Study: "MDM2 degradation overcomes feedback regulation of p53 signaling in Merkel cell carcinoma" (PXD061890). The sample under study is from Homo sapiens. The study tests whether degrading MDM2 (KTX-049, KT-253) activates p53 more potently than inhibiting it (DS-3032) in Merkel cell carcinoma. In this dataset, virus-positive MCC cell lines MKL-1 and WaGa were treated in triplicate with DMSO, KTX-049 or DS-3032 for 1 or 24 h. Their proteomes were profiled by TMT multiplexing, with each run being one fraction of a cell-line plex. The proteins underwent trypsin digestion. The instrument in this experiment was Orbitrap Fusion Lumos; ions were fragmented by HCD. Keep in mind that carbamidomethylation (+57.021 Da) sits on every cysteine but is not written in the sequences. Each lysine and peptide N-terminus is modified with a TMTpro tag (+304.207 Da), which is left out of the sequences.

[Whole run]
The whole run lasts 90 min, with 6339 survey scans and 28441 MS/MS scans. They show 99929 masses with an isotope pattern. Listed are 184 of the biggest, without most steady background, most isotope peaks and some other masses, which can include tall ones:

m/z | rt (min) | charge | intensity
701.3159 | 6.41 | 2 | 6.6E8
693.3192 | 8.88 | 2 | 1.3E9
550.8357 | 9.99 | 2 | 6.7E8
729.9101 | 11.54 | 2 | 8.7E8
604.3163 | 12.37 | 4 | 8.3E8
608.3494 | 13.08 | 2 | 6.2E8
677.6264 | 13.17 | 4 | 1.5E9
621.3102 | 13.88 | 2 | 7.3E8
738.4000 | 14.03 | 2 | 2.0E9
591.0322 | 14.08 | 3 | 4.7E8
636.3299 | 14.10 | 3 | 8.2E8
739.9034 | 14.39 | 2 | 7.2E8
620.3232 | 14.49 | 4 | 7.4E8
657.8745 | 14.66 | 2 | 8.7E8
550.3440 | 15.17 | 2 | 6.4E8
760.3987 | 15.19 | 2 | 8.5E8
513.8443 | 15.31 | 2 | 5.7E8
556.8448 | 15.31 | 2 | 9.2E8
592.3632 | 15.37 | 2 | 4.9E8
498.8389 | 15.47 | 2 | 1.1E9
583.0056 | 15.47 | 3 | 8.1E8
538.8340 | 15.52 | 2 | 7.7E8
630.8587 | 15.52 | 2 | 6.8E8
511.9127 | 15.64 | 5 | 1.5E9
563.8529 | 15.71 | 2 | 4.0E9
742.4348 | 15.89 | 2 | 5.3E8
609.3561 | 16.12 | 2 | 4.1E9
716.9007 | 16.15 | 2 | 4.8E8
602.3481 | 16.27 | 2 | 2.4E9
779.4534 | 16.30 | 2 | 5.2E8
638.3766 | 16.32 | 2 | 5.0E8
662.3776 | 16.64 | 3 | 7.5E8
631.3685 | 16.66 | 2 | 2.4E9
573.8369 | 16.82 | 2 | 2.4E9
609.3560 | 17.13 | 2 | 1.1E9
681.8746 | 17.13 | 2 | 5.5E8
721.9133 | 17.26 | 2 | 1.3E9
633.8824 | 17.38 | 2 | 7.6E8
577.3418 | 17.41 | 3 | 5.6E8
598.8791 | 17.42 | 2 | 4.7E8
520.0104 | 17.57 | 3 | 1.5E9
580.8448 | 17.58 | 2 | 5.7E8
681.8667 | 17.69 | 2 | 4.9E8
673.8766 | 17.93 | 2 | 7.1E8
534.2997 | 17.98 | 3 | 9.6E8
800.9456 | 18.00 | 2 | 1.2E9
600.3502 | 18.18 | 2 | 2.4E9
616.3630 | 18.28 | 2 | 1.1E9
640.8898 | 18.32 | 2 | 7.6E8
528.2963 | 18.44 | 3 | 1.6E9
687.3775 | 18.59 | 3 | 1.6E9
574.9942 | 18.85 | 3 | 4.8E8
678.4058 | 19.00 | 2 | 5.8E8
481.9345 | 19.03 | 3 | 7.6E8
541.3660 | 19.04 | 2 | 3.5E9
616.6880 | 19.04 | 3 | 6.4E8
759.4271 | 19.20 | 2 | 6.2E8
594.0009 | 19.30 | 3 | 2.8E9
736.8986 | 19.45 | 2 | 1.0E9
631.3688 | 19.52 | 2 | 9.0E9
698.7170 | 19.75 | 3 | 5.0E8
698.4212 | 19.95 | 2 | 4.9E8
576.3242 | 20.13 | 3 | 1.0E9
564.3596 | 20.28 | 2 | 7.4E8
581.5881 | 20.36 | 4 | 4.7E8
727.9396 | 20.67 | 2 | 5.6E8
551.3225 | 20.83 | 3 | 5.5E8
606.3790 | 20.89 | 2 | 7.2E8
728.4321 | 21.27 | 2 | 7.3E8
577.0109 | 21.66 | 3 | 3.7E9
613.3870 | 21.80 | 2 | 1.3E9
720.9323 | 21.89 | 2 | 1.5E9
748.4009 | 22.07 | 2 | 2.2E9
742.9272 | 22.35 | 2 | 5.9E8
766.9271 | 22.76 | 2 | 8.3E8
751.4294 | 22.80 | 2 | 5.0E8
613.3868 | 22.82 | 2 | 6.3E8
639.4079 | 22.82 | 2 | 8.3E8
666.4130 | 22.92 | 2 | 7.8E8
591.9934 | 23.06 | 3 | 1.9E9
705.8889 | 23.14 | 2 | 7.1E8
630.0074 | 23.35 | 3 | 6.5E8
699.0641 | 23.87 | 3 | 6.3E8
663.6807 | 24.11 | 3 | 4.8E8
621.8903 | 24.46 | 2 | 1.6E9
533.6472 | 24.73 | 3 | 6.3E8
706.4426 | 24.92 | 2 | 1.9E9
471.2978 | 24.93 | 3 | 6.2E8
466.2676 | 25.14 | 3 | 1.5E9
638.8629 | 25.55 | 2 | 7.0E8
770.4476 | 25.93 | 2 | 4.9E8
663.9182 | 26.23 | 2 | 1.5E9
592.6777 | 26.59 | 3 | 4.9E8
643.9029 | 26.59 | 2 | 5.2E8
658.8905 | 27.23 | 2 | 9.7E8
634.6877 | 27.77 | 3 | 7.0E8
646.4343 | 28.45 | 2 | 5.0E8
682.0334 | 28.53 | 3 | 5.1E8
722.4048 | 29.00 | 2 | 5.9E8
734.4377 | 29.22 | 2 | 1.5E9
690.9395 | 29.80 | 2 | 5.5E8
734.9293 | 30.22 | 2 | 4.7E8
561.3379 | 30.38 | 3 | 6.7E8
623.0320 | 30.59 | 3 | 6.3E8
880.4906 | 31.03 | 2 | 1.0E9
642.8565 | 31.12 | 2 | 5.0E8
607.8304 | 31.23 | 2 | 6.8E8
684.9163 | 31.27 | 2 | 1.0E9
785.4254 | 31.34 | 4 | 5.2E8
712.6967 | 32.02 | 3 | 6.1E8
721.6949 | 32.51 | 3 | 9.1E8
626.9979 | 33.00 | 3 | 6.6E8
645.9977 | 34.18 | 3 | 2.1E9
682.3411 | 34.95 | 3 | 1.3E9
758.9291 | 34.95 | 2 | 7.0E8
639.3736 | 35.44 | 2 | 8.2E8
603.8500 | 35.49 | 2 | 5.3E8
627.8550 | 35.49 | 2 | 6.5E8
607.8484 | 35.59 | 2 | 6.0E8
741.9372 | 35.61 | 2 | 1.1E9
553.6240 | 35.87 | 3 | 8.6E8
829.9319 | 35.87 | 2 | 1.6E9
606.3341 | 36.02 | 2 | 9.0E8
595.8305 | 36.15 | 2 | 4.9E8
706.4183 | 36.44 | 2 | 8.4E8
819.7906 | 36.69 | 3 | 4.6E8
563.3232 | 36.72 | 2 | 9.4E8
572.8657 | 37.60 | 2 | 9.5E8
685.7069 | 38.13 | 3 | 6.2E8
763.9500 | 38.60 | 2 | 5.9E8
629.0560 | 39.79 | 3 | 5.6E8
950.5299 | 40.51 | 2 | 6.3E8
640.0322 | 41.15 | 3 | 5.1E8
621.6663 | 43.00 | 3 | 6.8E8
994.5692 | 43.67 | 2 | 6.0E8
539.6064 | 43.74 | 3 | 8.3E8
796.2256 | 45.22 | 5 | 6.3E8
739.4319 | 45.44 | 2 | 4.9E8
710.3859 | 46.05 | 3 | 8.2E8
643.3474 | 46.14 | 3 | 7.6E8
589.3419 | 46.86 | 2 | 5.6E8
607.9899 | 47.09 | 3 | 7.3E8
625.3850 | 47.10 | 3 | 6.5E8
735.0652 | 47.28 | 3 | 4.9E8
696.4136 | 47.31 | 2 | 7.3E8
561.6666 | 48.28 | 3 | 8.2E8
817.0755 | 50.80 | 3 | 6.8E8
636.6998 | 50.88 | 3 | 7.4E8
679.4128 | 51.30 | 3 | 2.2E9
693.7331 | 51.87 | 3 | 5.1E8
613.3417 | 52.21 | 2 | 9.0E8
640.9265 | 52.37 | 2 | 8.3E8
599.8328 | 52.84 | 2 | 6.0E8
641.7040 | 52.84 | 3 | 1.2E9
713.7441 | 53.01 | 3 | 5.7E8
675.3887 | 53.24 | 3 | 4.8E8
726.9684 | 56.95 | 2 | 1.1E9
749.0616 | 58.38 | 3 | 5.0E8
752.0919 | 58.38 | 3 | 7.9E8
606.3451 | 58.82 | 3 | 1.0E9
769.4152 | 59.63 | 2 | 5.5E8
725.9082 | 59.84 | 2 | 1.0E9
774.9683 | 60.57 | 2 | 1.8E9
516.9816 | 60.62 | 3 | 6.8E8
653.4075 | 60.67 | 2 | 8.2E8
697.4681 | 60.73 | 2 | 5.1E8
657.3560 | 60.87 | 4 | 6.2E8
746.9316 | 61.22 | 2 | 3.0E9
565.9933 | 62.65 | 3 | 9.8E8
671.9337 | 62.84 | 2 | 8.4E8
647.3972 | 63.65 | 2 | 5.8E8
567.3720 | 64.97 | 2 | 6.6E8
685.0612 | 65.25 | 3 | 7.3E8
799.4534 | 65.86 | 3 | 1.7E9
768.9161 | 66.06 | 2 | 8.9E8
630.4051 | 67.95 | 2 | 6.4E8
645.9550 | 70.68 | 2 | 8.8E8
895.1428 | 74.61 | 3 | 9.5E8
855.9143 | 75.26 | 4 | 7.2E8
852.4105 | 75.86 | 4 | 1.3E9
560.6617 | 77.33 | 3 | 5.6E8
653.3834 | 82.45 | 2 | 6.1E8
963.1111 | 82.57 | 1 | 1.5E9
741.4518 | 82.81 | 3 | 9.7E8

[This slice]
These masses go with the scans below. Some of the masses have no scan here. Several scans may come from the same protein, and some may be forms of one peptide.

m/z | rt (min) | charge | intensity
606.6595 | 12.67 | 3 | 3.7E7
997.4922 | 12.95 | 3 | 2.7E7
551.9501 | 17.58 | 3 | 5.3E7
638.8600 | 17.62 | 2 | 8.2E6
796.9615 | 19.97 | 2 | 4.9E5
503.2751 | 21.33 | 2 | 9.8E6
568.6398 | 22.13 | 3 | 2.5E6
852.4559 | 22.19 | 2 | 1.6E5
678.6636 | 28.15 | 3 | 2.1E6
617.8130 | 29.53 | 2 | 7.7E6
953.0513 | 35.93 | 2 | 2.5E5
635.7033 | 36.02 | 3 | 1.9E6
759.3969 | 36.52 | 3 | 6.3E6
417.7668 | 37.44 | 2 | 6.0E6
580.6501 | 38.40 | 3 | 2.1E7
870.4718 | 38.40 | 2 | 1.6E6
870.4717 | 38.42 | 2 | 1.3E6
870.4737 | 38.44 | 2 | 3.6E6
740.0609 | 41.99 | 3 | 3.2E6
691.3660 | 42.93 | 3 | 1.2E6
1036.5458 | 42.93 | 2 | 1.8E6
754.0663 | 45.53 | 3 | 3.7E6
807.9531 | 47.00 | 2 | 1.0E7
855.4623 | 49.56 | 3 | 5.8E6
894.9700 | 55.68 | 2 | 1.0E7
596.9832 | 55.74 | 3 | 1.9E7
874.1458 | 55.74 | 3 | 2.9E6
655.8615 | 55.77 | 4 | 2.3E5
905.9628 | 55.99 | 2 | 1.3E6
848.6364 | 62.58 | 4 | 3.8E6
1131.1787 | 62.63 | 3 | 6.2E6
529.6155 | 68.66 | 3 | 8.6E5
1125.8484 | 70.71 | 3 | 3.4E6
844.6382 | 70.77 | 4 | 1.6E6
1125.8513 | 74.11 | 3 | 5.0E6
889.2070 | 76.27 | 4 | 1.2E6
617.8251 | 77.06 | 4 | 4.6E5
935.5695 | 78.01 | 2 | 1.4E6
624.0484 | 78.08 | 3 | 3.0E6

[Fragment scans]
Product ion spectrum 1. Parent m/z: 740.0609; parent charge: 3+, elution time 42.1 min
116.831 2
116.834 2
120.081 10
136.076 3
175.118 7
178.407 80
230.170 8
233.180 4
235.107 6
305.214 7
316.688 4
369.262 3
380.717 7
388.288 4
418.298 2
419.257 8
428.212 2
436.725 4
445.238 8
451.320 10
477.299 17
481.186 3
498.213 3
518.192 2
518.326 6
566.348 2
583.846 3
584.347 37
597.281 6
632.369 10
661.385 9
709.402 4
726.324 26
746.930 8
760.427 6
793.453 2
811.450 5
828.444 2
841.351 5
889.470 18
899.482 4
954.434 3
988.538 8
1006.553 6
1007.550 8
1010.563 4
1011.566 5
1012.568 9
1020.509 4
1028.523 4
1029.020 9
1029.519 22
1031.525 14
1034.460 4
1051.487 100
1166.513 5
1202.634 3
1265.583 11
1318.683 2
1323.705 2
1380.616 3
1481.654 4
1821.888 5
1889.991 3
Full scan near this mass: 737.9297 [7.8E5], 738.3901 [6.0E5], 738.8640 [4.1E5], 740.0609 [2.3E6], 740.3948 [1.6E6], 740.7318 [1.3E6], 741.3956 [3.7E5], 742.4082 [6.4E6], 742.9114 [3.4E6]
Fragment matches: 136.076: imm(Y), 175.118: y1+, 305.214: cleaved tag, 369.262: b1++, 477.299: b3++, 481.186: y3-NH3+, 498.213: y3+, 584.347: b5++, 597.281: y4+, 726.324: y5+, 746.930: b8++, 811.450: b9++, 841.351: y6+, 954.434: y7+, 1034.460: y8-NH3+, 1051.487: y8+, 1166.513: y9+, 1265.583: y10+, 1380.616: y11+, 1481.654: y12+
Matches:
  KTDVDPLDEVCYR - 99%
Protein: DENN domain-containing protein 4C (DENND4C, Q5VZ89)

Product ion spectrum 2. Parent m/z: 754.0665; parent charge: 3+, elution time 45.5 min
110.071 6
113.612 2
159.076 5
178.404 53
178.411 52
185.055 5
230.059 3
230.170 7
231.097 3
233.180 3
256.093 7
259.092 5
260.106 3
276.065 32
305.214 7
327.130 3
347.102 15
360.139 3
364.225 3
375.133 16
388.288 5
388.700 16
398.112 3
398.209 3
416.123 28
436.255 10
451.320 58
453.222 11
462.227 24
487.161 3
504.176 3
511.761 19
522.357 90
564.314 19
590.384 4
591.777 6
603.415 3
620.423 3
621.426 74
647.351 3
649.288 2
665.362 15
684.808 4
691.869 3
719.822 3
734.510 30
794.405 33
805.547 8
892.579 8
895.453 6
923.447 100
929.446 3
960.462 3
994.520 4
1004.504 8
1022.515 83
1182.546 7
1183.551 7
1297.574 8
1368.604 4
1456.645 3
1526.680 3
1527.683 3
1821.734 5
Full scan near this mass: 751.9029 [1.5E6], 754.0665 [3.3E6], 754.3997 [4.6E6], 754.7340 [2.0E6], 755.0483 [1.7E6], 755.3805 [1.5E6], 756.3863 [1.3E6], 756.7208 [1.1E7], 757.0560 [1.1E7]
Fragment matches: 159.076: int. AS, 231.097: int. TE, 259.092: int. EE, 260.106: int. VC, 276.065: int. CD, 305.214: cleaved tag, 347.102: int. CDA, 360.139: int. TEE, 375.133: int. VCD, 436.255: b1+, 451.320: y1+, 504.176: int. EVCD, 522.357: y2+, 564.314: b2+, 603.415: y3-H2O+, 621.426: y3+, 647.351: b3-H2O+, 665.362: b3+, 734.510: y4+, 794.405: b4+, 805.547: y5+, 892.579: y6+, 895.453: a5+, 923.447: b5+, 994.520: a6+, 1004.504: b6-H2O+, 1022.515: b6+, 1182.546: b7+, 1183.551: b7+ iso1, 1297.574: b8+, 1368.604: b9+, 1526.680: b11+, 1527.683: b11+ iso1
Matches:
  MQTEEVCDASAIVAK - 99%
Protein: DENN domain-containing protein 4C (DENND4C, Q5VZ89)

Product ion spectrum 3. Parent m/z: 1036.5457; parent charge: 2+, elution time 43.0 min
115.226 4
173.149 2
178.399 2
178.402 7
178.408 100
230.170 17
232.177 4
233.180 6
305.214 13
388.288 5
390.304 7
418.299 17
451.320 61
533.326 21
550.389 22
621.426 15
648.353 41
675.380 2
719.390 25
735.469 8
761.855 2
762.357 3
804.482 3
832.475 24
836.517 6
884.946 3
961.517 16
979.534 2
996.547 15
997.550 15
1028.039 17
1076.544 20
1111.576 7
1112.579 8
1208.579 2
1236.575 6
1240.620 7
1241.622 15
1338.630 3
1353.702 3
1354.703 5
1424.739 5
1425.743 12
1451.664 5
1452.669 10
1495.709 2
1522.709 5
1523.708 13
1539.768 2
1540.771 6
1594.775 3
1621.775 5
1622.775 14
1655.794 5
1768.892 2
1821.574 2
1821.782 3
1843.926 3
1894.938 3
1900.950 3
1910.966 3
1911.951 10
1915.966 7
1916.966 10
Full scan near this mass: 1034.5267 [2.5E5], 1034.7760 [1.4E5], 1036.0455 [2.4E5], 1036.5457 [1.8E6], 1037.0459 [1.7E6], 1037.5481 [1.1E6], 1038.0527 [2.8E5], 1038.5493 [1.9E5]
Fragment matches: 305.214: cleaved tag, 390.304: a1+, 418.299: b1+, 451.320: y1+, 533.326: b2+, 550.389: y2+, 621.426: y3+, 648.353: b3+, 719.390: b4+, 735.469: y4+, 804.482: a5+, 832.475: b5+, 836.517: y5+, 961.517: b6+, 996.547: y6+, 997.550: y6+ iso1, 1028.039: precursor-NH3++, 1076.544: b7+, 1111.576: y7+, 1112.579: y7+ iso1, 1208.579: a8+, 1236.575: b8+, 1240.620: y8+, 1353.702: y9+, 1424.739: y10+, 1451.664: b10+, 1522.709: b11+, 1539.768: y11+, 1621.775: b12+
Matches:
  LDDAIEDCTNAVK - 99%
Protein: DnaJ homolog subfamily C member 7 (DNAJC7, Q99615)

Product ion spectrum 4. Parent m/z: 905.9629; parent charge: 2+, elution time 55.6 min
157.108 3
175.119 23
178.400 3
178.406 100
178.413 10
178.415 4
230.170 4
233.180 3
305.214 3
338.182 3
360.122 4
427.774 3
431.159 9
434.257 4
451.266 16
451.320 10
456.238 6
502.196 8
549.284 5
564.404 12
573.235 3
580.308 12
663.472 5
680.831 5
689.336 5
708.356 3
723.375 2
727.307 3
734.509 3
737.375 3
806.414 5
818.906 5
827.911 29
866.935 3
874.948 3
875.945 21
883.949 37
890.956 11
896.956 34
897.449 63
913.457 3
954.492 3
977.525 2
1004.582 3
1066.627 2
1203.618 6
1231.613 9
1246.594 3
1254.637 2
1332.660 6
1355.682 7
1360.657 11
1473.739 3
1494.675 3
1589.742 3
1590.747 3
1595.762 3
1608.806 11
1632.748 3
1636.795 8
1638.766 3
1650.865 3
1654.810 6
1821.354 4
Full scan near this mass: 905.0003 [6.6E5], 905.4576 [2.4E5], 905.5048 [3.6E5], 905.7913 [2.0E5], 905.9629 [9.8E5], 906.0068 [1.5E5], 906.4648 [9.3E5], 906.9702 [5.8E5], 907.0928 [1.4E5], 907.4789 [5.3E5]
Fragment matches: 157.108: y1-H2O+, 175.119: y1+, 305.214: cleaved tag, 338.182: y2+, 451.266: y3+, 456.238: b1+, 580.308: y4+, 896.956: precursor-H2O++, 897.449: precursor-NH3++, 1203.618: a8+, 1231.613: b8+, 1254.637: y10+, 1332.660: a9+, 1355.682: y11+, 1360.657: b9+, 1473.739: b10+, 1608.806: a11+, 1636.795: b11+
Matches:
  ETFLTSPEELYR with a sodium ion in place of a proton (+21.982 Da) (unlocalised) - 90%
Protein: Activator of 90 kDa heat shock protein ATPase homolog 1 (AHSA1, O95433)

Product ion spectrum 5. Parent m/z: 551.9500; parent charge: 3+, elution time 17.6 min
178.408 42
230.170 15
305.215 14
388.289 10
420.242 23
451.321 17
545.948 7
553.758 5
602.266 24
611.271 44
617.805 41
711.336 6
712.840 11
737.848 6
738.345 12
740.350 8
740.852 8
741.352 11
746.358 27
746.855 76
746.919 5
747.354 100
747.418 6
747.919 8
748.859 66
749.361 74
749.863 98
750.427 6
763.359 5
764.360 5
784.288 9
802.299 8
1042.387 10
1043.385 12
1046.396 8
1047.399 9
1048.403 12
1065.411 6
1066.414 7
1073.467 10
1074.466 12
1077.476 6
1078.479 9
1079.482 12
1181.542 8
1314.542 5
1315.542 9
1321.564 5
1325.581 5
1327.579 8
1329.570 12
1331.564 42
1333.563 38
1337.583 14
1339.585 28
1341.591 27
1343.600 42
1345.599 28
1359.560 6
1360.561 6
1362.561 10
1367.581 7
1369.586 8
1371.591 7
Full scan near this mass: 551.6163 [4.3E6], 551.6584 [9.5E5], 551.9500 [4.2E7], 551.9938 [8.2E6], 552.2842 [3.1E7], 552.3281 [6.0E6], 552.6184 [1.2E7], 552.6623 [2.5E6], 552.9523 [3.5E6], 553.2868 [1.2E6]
Fragment matches: none made
Matches: no peptide assigned

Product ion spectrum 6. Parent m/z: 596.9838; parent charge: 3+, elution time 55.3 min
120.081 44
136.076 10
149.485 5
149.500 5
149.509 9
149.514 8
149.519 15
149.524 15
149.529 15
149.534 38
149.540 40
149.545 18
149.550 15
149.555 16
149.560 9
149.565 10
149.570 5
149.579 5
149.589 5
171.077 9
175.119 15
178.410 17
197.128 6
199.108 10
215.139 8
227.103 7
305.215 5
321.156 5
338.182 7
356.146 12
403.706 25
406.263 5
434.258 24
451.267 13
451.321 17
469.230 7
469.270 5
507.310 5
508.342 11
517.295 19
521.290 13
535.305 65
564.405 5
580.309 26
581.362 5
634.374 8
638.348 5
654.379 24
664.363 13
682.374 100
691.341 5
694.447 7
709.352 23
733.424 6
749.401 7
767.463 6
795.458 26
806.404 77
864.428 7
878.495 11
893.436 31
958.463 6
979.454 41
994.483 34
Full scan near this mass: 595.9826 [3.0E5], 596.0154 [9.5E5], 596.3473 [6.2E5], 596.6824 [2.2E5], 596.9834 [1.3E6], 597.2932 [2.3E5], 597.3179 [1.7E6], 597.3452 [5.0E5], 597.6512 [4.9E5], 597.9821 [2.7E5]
Relative to scan 4, the neutral mass is about 21.98 Da lighter. The peaks in common include that scan's y1+, y2+, y3+ and y4+. Moved by the same mass: scan 4's b1+ to 434.258.
Fragment matches: 120.081: imm(F), 136.076: imm(Y), 175.119: y1+, 197.128: int. LT-H2O, 199.108: int. PE-CO, 215.139: int. LT, 227.103: int. PE, 305.215: cleaved tag, 321.156: y2-NH3+, 338.182: y2+, 356.146: int. PEE, 403.706: y6++, 406.263: a1+, 434.258: b1+, 451.267: y3+, 469.230: int. PEEL, 507.310: a2+, 517.295: b2-H2O+, 535.305: b2+, 580.309: y4+, 654.379: a3+, 664.363: b3-H2O+, 682.374: b3+, 691.341: y5-H2O+, 709.352: y5+, 767.463: a4+, 795.458: b4+, 806.404: y6+, 878.495: b5-H2O+, 893.436: y7+, 994.483: y8+
Matches:
  ETFLTSPEELYR - 99%
Protein: Activator of 90 kDa heat shock protein ATPase homolog 1 (AHSA1, O95433)

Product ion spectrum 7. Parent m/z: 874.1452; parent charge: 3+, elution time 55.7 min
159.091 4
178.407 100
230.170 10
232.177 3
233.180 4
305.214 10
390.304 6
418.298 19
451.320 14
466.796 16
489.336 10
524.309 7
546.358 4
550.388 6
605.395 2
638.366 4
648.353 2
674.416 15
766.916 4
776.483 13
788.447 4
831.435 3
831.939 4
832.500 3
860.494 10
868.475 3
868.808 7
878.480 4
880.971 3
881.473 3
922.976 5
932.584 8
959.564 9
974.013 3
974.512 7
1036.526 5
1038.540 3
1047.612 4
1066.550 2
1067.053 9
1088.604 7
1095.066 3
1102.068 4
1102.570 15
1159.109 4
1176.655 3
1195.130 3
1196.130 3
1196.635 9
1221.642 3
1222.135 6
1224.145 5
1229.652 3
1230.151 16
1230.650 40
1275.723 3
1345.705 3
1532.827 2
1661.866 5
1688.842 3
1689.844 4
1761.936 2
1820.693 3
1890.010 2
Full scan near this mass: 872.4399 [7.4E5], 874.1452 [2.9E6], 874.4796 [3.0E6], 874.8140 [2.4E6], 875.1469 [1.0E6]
Fragment matches: 159.091: imm(W), 305.214: cleaved tag, 390.304: a1+, 418.298: b1+, 451.320: y1+, 466.796: y5++, 489.336: b2+, 524.309: y6++, 546.358: b3+, 550.388: y2+, 638.366: y8++, 674.416: b4+, 766.916: y10++, 776.483: y4+, 831.435: y11++, 831.939: y11++ iso1, 832.500: a5+, 860.494: b5+, 868.475: precursor-NH3+++, 868.808: precursor-NH3+++ iso1, 880.971: y12++, 881.473: y12++ iso1, 922.976: b13++, 932.584: y5+, 959.564: b6+, 974.013: y13++, 974.512: y13++ iso1, 1047.612: y6+, 1066.550: y15++, 1088.604: b7+, 1102.068: y16++, 1176.655: y7+, 1275.723: y8+, 1345.705: b9+, 1532.827: y10+, 1661.866: y11+, 1688.842: b12+, 1689.844: b12+ iso1
Matches:
  LAGQWVEQEVEDRPEVK - 99%
Protein: Box C/D snoRNA protein 1 (ZNHIT6, Q9NWK9)

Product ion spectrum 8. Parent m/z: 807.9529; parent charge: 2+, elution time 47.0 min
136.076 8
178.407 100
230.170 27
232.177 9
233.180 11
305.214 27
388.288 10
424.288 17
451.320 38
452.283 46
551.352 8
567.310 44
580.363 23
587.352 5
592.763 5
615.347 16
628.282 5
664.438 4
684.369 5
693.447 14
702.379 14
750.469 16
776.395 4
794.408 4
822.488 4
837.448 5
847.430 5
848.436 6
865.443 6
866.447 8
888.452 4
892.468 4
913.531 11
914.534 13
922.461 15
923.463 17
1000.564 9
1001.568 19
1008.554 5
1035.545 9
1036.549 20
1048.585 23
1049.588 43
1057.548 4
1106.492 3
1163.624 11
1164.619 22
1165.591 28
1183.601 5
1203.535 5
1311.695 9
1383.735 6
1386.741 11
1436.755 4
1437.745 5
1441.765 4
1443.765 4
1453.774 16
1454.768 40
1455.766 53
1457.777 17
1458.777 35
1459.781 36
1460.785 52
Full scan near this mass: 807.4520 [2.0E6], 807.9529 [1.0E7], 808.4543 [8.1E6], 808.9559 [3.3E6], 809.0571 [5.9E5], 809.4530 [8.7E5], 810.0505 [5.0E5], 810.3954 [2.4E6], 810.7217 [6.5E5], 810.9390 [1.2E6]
Fragment matches: 136.076: imm(Y), 305.214: cleaved tag, 424.288: a1+, 451.320: y1+, 452.283: b1+, 580.363: y2+, 587.352: a2+, 615.347: b2+, 684.369: b3-H2O+, 693.447: y3+, 702.379: b3+, 750.469: y4+, 837.448: a4+, 847.430: b4-H2O+, 865.443: b4+, 913.531: y5+, 914.534: y5+ iso1, 922.461: b5+, 923.463: b5+ iso1, 1000.564: y6+, 1035.545: b6+, 1163.624: y7+
Matches:
  FYSYGLEK - 99%
Protein: La-related protein 1B (LARP1B, Q659C4)

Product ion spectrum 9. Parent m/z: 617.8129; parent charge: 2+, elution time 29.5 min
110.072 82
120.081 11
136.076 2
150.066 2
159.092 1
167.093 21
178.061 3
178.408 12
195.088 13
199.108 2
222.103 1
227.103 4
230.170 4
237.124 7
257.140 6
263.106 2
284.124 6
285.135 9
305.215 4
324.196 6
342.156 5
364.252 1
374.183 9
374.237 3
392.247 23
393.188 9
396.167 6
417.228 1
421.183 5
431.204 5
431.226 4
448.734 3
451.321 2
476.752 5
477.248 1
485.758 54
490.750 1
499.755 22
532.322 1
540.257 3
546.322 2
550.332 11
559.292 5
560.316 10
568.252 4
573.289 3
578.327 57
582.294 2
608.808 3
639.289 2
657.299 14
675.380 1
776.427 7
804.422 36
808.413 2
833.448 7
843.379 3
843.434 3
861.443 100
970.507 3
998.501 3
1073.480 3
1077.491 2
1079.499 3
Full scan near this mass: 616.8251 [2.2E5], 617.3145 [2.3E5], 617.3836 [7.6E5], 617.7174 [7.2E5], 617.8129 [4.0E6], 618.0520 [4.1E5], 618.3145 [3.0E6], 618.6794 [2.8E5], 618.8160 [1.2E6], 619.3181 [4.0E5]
Fragment matches: 110.072: imm(H), 120.081: imm(F), 159.092: imm(W), 167.093: int. GH-CO, 195.088: int. GH, 199.108: int. PE-CO, 227.103: int. PE, 237.124: y2+, 257.140: int. HF-CO, 284.124: int. PEG, 285.135: int. HF, 305.215: cleaved tag, 342.156: int. GHF, 364.252: a1+, 374.183: y3+, 392.247: b1+, 421.183: int. PEGH, 431.204: y4+, 490.750: b6-H2O++, 499.755: b6++, 550.332: a2+, 560.316: b2-H2O+, 568.252: int. PEGHF, 573.289: b7++, 578.327: b2+, 608.808: precursor-H2O++, 639.289: y6-H2O+, 657.299: y6+, 675.380: b3+, 776.427: a4+, 804.422: b4+, 833.448: a5+, 843.379: y7+, 843.434: b5-H2O+, 861.443: b5+, 970.507: a6+, 998.501: b6+
Matches:
  SWPEGHFA - 99%
Protein: Activator of 90 kDa heat shock protein ATPase homolog 1 (AHSA1, O95433)

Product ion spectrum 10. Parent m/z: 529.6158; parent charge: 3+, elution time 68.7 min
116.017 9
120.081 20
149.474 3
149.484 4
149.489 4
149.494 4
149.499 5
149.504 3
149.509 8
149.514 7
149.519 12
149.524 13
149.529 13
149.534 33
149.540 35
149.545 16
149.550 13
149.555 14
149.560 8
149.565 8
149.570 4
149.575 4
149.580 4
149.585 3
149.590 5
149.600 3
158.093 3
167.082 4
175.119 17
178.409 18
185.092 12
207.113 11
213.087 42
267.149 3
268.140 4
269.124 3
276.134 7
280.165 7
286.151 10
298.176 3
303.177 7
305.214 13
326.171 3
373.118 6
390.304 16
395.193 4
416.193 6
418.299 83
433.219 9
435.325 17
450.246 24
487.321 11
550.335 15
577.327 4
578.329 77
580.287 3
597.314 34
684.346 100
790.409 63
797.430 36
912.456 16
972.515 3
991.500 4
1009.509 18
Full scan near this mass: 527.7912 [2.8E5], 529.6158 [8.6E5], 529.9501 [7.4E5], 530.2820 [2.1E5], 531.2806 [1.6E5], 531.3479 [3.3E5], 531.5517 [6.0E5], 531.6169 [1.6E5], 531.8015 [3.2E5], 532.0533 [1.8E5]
Fragment matches: 120.081: imm(F), 158.093: y1-NH3+, 175.119: y1+, 185.092: int. PD-CO, 213.087: int. PD, 276.134: int. FQ, 286.151: y2-NH3+, 303.177: y2+, 305.214: cleaved tag, 326.171: int. PDI, 373.118: int. CPD, 390.304: a1+, 418.299: b1+, 433.219: y3-NH3+, 450.246: y3+, 550.335: a2+, 578.329: b2+, 580.287: y4-NH3+, 597.314: y4+, 684.346: y5+, 790.409: b4+, 797.430: y6+, 912.456: y7+, 972.515: b6-H2O+, 991.500: y8-H2O+, 1009.509: y8+
Matches:
  LCPDISFFQR - 99%
Protein: TBC1 domain family member 13 (TBC1D13, Q9NVG8)

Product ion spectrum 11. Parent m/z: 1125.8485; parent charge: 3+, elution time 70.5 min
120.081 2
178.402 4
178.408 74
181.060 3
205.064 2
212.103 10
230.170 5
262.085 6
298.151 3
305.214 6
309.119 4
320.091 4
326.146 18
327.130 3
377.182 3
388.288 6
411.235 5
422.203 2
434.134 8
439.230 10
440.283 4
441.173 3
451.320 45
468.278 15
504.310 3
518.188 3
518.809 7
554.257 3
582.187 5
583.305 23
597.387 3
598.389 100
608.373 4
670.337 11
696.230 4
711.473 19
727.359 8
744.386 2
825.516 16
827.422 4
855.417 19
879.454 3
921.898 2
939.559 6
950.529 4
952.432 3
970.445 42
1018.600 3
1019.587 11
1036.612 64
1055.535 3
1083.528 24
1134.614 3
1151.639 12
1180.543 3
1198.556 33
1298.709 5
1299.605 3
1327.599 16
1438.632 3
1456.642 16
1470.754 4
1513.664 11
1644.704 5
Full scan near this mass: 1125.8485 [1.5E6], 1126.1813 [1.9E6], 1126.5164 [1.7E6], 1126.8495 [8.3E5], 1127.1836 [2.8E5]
Fragment matches: 120.081: imm(F), 205.064: int. M[+15.9949]G, 212.103: int. PN, 262.085: int. NM[+15.9949], 305.214: cleaved tag, 320.091: int. M[+15.9949]GD, 326.146: int. PNN, 327.130: int. DPN, 434.134: int. NM[+15.9949]GD, 439.230: int. PNNI, 440.283: a1+, 441.173: int. DPNN, 451.320: y1+, 468.278: b1+, 518.809: y6++, 583.305: b2+, 598.389: y2+, 670.337: b3+, 711.473: y3+, 727.359: b4+, 825.516: y4+, 827.422: a5+, 855.417: b5+, 939.559: y5+, 952.432: b6-H2O+, 970.445: b6+, 1019.587: y6-NH3+, 1036.612: y6+, 1055.535: a7+, 1083.528: b7+, 1134.614: y7-NH3+, 1151.639: y7+, 1180.543: b8-H2O+, 1198.556: b8+, 1298.709: y8+, 1299.605: a9+, 1327.599: b9+, 1438.632: b10-H2O+, 1456.642: b10+, 1470.754: y10+, 1513.664: b11+, 1644.704: b12+
Matches:
  YDSGQDLDEEGMNM[+15.9949]GDFDPNNIFK - 90%
  YDSGQDLDEEGM[+15.9949]NMGDFDPNNIFK - 5%
Protein: DnaJ homolog subfamily C member 7 (DNAJC7, Q99615)

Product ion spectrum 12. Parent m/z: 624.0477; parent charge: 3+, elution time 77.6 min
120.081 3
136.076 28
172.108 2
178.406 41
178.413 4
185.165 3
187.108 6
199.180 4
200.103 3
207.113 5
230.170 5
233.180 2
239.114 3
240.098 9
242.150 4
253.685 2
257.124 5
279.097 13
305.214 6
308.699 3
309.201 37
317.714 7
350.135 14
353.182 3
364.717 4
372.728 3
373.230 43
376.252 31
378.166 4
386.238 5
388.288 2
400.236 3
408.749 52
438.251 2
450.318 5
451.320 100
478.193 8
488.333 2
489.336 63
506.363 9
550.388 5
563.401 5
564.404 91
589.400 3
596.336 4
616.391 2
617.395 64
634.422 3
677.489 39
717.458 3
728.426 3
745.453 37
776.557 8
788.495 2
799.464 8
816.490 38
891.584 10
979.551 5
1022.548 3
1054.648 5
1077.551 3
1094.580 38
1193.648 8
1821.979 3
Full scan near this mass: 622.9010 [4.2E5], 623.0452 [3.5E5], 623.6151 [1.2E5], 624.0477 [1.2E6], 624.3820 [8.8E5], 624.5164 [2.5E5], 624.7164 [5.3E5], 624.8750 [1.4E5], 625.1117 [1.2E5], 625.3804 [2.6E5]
Fragment matches: 136.076: imm(Y), 172.108: int. QA-CO, 200.103: int. QA, 242.150: int. LQ, 257.124: int. QQ, 279.097: int. YD, 305.214: cleaved tag, 350.135: int. AYD, 376.252: b1+, 378.166: int. YDV, 451.320: y1+, 478.193: int. QAYD, 489.336: b2+, 564.404: y2+, 589.400: a3+, 617.395: b3+, 677.489: y3+, 717.458: a4+, 728.426: b4-NH3+, 745.453: b4+, 776.557: y4+, 788.495: a5+, 799.464: b5-NH3+, 816.490: b5+, 891.584: y5+, 979.551: b6+, 1054.648: y6+, 1077.551: b7-NH3+, 1094.580: b7+, 1193.648: b8+
Matches:
  ALQQAYDVLIK - 99%
Protein: DENN domain-containing protein 4C (DENND4C, Q5VZ89)

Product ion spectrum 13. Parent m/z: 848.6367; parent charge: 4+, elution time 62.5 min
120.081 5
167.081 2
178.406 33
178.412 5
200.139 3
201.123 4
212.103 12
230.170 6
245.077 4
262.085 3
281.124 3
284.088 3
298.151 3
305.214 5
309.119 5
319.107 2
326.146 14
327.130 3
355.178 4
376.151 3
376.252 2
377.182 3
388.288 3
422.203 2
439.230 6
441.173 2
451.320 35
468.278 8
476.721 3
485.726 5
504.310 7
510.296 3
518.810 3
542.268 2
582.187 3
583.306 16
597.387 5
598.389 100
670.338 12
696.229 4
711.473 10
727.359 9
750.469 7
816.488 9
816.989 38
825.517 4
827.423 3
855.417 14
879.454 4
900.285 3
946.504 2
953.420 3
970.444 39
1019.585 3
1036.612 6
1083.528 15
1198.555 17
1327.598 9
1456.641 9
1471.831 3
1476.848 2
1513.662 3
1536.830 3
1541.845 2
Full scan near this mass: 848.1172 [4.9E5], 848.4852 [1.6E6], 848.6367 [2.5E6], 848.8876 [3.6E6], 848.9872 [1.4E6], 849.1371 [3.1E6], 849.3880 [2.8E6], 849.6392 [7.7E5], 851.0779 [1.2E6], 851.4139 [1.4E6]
Compared with scan 11, the neutral mass is about 15.99 Da heavier. The peaks in common include scan 11's b10+, b11+, y1+, y2+, y3+, y4+, y6+ and y6++.
Fragment matches: 120.081: imm(F), 212.103: int. PN, 245.077: int. DE, 262.085: int. M[+15.9949]N, 305.214: cleaved tag, 319.107: int. GM[+15.9949]N, 326.146: int. PNN, 327.130: int. DPN, 439.230: int. PNNI, 441.173: int. DPNN, 451.320: y1+, 468.278: b1+, 510.296: y6-NH3++, 518.810: y6++, 583.306: b2+, 598.389: y2+, 670.338: b3+, 711.473: y3+, 727.359: b4+, 825.517: y4+, 827.423: a5+, 855.417: b5+, 953.420: b6-NH3+, 970.444: b6+, 1019.585: y6-NH3+, 1036.612: y6+, 1083.528: b7+, 1198.555: b8+, 1327.598: b9+, 1456.641: b10+, 1513.662: b11+
Matches:
  YDSGQDLDEEGM[+15.9949]NM[+15.9949]GDFDPNNIFK - 99%
Protein: DnaJ homolog subfamily C member 7 (DNAJC7, Q99615)

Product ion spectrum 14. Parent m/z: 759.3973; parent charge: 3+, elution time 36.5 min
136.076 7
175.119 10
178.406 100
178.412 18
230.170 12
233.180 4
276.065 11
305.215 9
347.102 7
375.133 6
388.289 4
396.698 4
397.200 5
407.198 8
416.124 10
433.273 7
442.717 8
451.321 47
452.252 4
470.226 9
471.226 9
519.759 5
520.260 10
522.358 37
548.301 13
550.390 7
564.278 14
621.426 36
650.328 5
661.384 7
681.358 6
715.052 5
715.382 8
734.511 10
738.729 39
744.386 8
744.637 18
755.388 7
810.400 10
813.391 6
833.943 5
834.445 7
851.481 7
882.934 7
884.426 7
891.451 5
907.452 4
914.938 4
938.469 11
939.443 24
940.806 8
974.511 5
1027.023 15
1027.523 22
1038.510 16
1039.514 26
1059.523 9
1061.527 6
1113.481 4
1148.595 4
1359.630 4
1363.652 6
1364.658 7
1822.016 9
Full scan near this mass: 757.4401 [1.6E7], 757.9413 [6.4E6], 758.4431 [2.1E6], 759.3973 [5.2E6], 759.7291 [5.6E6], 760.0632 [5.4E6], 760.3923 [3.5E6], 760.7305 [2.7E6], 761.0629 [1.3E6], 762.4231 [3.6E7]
Relative to scan 2, the neutral mass is about 15.99 Da heavier. Recurring here: scan 2's y1+, y2+, y3+ and y4+. Shifted by that mass: scan 2's b1+ to 452.252, b3+ to 681.358, b4+ to 810.400, b5+ to 939.443, b6+ to 1038.510.
Fragment matches: 305.215: cleaved tag, 347.102: int. CDA, 375.133: int. VCD, 451.321: y1+, 452.252: b1+, 522.358: y2+, 621.426: y3+, 681.358: b3+, 734.511: y4+, 810.400: b4+, 939.443: b5+, 974.511: b6-CH4SO+, 1038.510: b6+
Matches:
  M[+15.9949]QTEEVCDASAIVAK - 99%
Protein: DENN domain-containing protein 4C (DENND4C, Q5VZ89)

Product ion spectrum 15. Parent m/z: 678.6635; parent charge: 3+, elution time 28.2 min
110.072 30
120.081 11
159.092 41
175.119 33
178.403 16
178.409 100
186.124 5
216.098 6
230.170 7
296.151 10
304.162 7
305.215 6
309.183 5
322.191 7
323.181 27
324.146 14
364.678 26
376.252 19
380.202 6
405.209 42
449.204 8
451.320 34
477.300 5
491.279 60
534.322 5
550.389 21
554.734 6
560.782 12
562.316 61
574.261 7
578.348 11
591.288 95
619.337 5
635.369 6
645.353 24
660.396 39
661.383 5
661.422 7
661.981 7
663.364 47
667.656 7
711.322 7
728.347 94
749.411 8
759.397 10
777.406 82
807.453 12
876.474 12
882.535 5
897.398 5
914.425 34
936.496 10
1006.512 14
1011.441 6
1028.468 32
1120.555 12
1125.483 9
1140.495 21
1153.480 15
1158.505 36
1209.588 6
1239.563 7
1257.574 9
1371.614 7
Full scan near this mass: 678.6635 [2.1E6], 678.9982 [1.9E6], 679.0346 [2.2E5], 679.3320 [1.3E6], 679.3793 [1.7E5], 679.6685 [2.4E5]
Fragment matches: none made
Matches: no peptide assigned

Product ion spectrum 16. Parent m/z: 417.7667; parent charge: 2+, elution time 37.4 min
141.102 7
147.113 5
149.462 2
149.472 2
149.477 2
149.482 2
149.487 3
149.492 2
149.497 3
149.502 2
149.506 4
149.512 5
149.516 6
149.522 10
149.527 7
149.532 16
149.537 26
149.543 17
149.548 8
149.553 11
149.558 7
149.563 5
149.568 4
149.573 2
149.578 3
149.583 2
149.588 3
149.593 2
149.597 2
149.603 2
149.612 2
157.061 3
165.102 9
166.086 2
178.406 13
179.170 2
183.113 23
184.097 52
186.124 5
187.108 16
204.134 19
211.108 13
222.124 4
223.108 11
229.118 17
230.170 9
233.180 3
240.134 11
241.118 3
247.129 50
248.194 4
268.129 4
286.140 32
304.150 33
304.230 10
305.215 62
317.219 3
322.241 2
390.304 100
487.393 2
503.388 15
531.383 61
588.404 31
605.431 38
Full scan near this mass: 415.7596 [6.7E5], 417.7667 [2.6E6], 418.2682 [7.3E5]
Fragment matches: none made
Matches: no peptide assigned

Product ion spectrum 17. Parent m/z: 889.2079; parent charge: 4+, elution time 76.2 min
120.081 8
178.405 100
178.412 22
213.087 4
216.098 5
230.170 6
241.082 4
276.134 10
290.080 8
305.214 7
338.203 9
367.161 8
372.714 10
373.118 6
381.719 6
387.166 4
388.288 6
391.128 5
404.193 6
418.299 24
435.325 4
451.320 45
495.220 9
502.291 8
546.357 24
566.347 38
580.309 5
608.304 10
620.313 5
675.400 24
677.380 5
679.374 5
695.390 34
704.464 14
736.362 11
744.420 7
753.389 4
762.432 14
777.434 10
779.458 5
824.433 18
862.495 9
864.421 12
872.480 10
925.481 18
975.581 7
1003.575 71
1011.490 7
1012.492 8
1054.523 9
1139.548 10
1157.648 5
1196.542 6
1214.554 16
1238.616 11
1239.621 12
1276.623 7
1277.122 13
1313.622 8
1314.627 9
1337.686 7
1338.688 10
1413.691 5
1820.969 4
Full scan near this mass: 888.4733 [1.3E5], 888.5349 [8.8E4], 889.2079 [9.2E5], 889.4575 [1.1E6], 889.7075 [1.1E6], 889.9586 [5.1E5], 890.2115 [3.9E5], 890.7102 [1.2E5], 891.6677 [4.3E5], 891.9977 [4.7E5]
Fragment matches: 120.081: imm(F), 213.087: int. PD, 216.098: int. SQ, 276.134: int. QF, 290.080: int. CE, 305.214: cleaved tag, 367.161: int. PGPD, 373.118: int. CET-H2O, 391.128: int. CET, 404.193: int. QQF, 418.299: b1+, 451.320: y1+, 495.220: int. PGPDQ, 546.357: b2+, 566.347: y2+, 608.304: int. PGPDQL, 675.400: b3+, 677.380: y3-H2O+, 695.390: y3+, 744.420: b4-H2O+, 762.432: b4+, 824.433: y4+, 872.480: b5-H2O+, 925.481: y5+, 975.581: a6+, 1003.575: b6+, 1054.523: y6+, 1157.648: b8+, 1196.542: y7-H2O+, 1214.554: y7+, 1313.622: y8+, 1314.627: y8+ iso1
Matches:
  LQESQLPGPDQLQQFQVVCETEEDK - 99%
Protein: Probable ATP-dependent RNA helicase DDX56 (DDX56, Q9NY93)

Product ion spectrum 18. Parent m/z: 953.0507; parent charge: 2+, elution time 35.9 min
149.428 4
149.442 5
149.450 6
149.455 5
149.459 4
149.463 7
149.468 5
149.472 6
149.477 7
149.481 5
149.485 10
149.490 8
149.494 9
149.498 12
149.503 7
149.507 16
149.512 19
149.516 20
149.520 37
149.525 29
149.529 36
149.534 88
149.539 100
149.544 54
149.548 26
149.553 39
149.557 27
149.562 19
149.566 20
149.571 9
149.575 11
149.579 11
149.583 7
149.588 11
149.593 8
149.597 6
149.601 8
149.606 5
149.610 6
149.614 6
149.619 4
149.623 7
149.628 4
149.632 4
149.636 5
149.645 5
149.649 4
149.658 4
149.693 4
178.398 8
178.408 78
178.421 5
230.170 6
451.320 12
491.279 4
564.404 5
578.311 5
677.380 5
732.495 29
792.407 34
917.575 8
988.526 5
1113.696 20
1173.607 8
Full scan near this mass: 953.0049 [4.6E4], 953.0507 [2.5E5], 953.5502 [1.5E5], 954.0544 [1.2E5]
Fragment matches: 451.320: y1+, 491.279: b2+, 564.404: y2+, 578.311: b3+, 677.380: b4+, 732.495: y4+, 792.407: b5+, 917.575: y6+, 988.526: b7+, 1113.696: y8+, 1173.607: b9+
Matches:
  GESVDPVGQPALK - 90%
Protein: Activator of 90 kDa heat shock protein ATPase homolog 1 (AHSA1, O95433)

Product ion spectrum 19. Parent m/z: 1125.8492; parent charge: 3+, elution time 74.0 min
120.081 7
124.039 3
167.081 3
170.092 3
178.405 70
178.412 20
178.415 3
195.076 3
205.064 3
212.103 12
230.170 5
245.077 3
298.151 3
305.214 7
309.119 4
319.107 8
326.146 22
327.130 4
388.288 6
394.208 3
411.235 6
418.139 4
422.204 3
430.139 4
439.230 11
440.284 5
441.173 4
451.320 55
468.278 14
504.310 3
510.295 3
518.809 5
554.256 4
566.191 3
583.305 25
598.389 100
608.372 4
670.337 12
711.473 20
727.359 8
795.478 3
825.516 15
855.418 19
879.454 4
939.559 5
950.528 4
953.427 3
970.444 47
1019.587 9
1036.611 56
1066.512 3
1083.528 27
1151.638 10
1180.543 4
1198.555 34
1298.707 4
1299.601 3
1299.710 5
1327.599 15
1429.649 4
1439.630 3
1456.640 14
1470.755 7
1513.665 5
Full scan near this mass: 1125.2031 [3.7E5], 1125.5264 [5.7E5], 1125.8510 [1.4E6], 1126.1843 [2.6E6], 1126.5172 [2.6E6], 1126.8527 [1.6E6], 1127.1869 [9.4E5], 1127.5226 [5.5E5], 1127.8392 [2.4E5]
The same precursor as scan 11, but 3 min later. The peaks in common include that scan's y3+, y4+, y5+, y6+, y6++, y7+, y8+ and y10+.
Fragment matches: 120.081: imm(F), 205.064: int. M[+15.9949]G, 212.103: int. PN, 245.077: int. DE, 305.214: cleaved tag, 319.107: int. NM[+15.9949]G, 326.146: int. PNN, 327.130: int. DPN, 439.230: int. PNNI, 440.284: a1+, 441.173: int. DPNN, 451.320: y1+, 468.278: b1+, 510.295: y6-NH3++, 518.809: y6++, 583.305: b2+, 598.389: y2+, 670.337: b3+, 711.473: y3+, 727.359: b4+, 825.516: y4+, 855.418: b5+, 939.559: y5+, 970.444: b6+, 1019.587: y6-NH3+, 1036.611: y6+, 1083.528: b7+, 1151.638: y7+, 1180.543: b8-H2O+, 1198.555: b8+, 1298.707: y8+, 1299.601: a9+, 1299.710: y8+ iso1, 1327.599: b9+, 1456.640: b10+, 1470.755: y10+, 1513.665: b11+
Matches:
  YDSGQDLDEEGMNM[+15.9949]GDFDPNNIFK - 60%
  YDSGQDLDEEGM[+15.9949]NMGDFDPNNIFK - 40%
Protein: DnaJ homolog subfamily C member 7 (DNAJC7, Q99615)

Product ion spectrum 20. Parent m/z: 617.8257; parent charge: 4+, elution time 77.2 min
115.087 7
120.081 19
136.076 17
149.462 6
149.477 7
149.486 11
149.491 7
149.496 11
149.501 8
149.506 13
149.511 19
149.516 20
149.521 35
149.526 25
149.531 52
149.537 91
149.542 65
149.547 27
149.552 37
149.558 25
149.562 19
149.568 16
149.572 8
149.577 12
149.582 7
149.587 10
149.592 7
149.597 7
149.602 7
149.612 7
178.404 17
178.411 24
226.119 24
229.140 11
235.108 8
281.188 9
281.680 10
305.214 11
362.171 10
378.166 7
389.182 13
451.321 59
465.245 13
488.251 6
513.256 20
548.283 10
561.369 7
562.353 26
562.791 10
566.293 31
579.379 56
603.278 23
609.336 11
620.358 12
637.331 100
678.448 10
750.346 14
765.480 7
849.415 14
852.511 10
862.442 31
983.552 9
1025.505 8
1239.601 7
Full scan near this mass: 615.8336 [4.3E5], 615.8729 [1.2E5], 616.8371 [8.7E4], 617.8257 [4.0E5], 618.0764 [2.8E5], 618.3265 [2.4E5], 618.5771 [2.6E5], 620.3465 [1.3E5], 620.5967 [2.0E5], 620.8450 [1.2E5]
Fragment matches: 120.081: imm(F), 136.076: imm(Y), 281.680: y2-NH3++, 305.214: cleaved tag, 362.171: int. VDF, 378.166: int. YVD, 389.182: int. PQY, 451.321: y1+, 465.245: b1+, 488.251: int. PQYV, 548.283: b2-H2O+, 561.369: y2-H2O+, 562.353: y2-NH3+, 566.293: b2+, 579.379: y2+, 603.278: int. PQYVD, 609.336: a3+, 637.331: b3+, 678.448: y3+, 750.346: int. PQYVDF, 765.480: y4+, 852.511: y5+, 862.442: b5+, 983.552: y6+, 1025.505: b6+, 1239.601: b8+
Matches:
  CTAPQYVDFVMSSVQK - 99%
Protein: MOB kinase activator 2 (MOB2, Q70IA6)

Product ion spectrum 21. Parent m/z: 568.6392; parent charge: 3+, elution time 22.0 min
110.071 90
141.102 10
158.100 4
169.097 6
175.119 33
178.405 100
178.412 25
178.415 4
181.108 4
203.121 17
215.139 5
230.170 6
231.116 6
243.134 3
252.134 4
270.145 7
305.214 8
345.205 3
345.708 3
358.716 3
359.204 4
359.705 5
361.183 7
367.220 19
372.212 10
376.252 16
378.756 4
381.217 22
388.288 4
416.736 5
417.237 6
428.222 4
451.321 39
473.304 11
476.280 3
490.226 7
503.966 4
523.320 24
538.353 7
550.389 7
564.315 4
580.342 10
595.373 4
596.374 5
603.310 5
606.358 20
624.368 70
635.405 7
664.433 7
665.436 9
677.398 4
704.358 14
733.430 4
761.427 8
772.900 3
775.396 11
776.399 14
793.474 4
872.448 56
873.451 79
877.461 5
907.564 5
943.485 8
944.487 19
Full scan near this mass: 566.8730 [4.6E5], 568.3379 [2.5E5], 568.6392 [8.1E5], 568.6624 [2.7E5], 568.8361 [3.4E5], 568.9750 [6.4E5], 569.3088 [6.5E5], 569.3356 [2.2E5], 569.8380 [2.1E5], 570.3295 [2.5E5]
Fragment matches: 110.071: imm(H), 141.102: int. AP-CO, 169.097: int. AP, 175.119: y1+, 215.139: int. TL, 243.134: int. LE, 252.134: int. PAT-H2O, 270.145: int. PAT, 305.214: cleaved tag, 361.183: y3+, 372.212: b4-H2O++, 376.252: b1+, 381.217: b4++, 416.736: b5++, 490.226: y4+, 523.320: b2+, 596.374: a3+, 603.310: y5+, 606.358: b3-H2O+, 624.368: b3+, 704.358: y6+, 733.430: a4+, 761.427: b4+, 775.396: y7+, 872.448: y8+, 943.485: y9+
Matches:
  AFTHAPATLEADR - 99%
Protein: Activator of 90 kDa heat shock protein ATPase homolog 1 (AHSA1, O95433)

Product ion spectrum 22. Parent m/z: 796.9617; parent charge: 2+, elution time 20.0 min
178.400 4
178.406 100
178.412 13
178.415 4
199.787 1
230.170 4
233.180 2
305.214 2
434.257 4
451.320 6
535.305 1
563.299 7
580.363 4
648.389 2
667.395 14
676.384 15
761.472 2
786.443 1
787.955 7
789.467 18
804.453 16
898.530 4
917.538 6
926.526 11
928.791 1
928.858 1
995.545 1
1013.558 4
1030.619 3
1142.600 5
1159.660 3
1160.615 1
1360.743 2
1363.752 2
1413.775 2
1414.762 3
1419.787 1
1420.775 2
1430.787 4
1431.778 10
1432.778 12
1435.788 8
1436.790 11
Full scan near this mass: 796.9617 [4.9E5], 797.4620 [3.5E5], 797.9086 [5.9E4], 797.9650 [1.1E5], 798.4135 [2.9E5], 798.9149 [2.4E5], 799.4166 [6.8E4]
Fragment matches: 305.214: cleaved tag, 434.257: b1+, 451.320: y1+, 535.305: a2+, 563.299: b2+, 580.363: y2+, 648.389: a3+, 667.395: y3+, 676.384: b3+, 761.472: a4+, 786.443: y4-H2O+, 787.955: precursor-H2O++, 789.467: b4+, 804.453: y4+, 898.530: a5+, 917.538: y5+, 926.526: b5+, 995.545: b6-H2O+, 1013.558: b6+, 1030.619: y6+, 1142.600: b7+, 1159.660: y7+
Matches:
  EELLHSEK - 99%
Protein: Probable ATP-dependent RNA helicase DDX56 (DDX56, Q9NY93)

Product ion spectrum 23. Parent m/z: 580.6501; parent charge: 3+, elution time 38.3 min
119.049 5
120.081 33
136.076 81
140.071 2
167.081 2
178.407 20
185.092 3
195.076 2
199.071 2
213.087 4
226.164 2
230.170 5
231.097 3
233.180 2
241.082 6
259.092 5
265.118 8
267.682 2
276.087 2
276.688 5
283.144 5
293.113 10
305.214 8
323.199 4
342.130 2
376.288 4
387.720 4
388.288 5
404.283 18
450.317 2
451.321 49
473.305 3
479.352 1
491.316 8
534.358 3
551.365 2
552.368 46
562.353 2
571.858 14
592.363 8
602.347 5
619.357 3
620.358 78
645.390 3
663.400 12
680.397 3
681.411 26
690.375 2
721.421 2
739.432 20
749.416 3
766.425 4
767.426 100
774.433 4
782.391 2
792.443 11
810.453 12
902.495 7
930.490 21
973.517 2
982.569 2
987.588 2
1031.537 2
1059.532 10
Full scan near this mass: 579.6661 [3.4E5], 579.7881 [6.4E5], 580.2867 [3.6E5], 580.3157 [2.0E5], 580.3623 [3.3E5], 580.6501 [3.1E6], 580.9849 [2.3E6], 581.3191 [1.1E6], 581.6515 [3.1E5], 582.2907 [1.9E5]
Fragment matches: 120.081: imm(F), 136.076: imm(Y), 213.087: int. ET-H2O, 226.164: y1++, 231.097: int. ET, 241.082: int. EE-H2O, 259.092: int. EE, 265.118: int. YE-CO, 267.682: y2-H2O++, 276.688: y2++, 293.113: int. YE, 305.214: cleaved tag, 376.288: a1+, 404.283: b1+, 451.321: y1+, 473.305: b2-H2O+, 491.316: b2+, 534.358: y2-H2O+, 552.368: y2+, 592.363: a3+, 602.347: b3-H2O+, 620.358: b3+, 663.400: y3-H2O+, 681.411: y3+, 739.432: a4+, 749.416: b4-H2O+, 767.426: b4+, 792.443: y4-H2O+, 810.453: y4+, 902.495: a5+, 930.490: b5+, 973.517: y5+, 1031.537: a6+, 1059.532: b6+
Matches:
  VSEFYEETK - 99%
Protein: Probable bifunctional dTTP/UTP pyrophosphatase/methyltransferase protein (ASMTL, O95671)

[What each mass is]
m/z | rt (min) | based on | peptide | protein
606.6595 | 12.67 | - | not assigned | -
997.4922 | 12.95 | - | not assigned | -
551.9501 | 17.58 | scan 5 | not assigned | -
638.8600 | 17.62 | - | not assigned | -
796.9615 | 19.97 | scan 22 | EELLHSEK | DDX56
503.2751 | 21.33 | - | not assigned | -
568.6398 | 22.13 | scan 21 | AFTHAPATLEADR | AHSA1
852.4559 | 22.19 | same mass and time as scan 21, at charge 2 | AFTHAPATLEADR | AHSA1
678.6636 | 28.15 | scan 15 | not assigned | -
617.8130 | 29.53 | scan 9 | SWPEGHFA | AHSA1
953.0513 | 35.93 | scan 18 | GESVDPVGQPALK | AHSA1
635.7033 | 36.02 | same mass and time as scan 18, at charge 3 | GESVDPVGQPALK | AHSA1
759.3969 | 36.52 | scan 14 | M[+15.9949]QTEEVCDASAIVAK | DENND4C
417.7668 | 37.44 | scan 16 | not assigned | -
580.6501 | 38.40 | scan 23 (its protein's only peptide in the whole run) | VSEFYEETK | ASMTL (rests on one peptide)
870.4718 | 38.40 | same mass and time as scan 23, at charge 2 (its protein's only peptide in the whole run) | VSEFYEETK | ASMTL (rests on one peptide)
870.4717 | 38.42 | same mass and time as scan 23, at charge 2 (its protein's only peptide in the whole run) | VSEFYEETK | ASMTL (rests on one peptide)
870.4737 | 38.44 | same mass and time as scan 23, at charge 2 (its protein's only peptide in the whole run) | VSEFYEETK | ASMTL (rests on one peptide)
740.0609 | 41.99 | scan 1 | KTDVDPLDEVCYR | DENND4C
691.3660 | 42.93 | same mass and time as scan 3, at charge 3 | LDDAIEDCTNAVK | DNAJC7
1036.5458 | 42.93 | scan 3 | LDDAIEDCTNAVK | DNAJC7
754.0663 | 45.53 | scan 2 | MQTEEVCDASAIVAK | DENND4C
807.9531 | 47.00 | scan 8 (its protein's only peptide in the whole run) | FYSYGLEK | LARP1B (rests on one peptide)
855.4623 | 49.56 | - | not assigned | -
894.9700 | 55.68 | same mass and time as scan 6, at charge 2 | ETFLTSPEELYR | AHSA1
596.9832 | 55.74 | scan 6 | ETFLTSPEELYR | AHSA1
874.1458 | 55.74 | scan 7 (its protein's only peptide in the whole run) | LAGQWVEQEVEDRPEVK | ZNHIT6 (rests on one peptide)
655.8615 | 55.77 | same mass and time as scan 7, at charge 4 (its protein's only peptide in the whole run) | LAGQWVEQEVEDRPEVK | ZNHIT6 (rests on one peptide)
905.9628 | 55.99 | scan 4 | ETFLTSPEELYR and a sodium ion in place of a proton (+21.982 Da), position not fixed by the fragments | AHSA1
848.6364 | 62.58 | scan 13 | YDSGQDLDEEGM[+15.9949]NM[+15.9949]GDFDPNNIFK | DNAJC7
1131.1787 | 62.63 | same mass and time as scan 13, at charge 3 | YDSGQDLDEEGM[+15.9949]NM[+15.9949]GDFDPNNIFK | DNAJC7
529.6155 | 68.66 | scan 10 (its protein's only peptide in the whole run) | LCPDISFFQR | TBC1D13 (rests on one peptide)
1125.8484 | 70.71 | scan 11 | YDSGQDLDEEGMNM[+15.9949]GDFDPNNIFK (site uncertain) | DNAJC7
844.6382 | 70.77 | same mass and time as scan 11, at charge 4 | YDSGQDLDEEGMNM[+15.9949]GDFDPNNIFK (site uncertain) | DNAJC7
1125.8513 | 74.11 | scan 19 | YDSGQDLDEEGMNM[+15.9949]GDFDPNNIFK (site uncertain) | DNAJC7
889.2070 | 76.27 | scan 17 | LQESQLPGPDQLQQFQVVCETEEDK | DDX56
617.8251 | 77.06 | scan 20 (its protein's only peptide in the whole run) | CTAPQYVDFVMSSVQK | MOB2 (rests on one peptide)
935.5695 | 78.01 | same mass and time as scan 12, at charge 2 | ALQQAYDVLIK | DENND4C
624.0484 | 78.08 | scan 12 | ALQQAYDVLIK | DENND4C

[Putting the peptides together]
- Scans 1, 2, 12 and 14: 3 peptides of DENN domain-containing protein 4C (DENND4C, Q5VZ89). These scans cover residues 799-809, 812-824 and 949-963 of its 1909 residues.
- Scans 3, 11, 13 and 19: 2 peptides of DnaJ homolog subfamily C member 7 (DNAJC7, Q99615). These scans cover residues 310-322 and 447-470 of its 494 residues.
- Scans 4, 6, 9, 18 and 21: 4 peptides of Activator of 90 kDa heat shock protein ATPase homolog 1 (AHSA1, O95433). These scans cover residues 170-182, 213-224, 234-246 and 278-285 of its 338 residues.
- Scans 17 and 22: 2 peptides of Probable ATP-dependent RNA helicase DDX56 (DDX56, Q9NY93). These scans cover residues 220-244 and 452-459 of its 547 residues.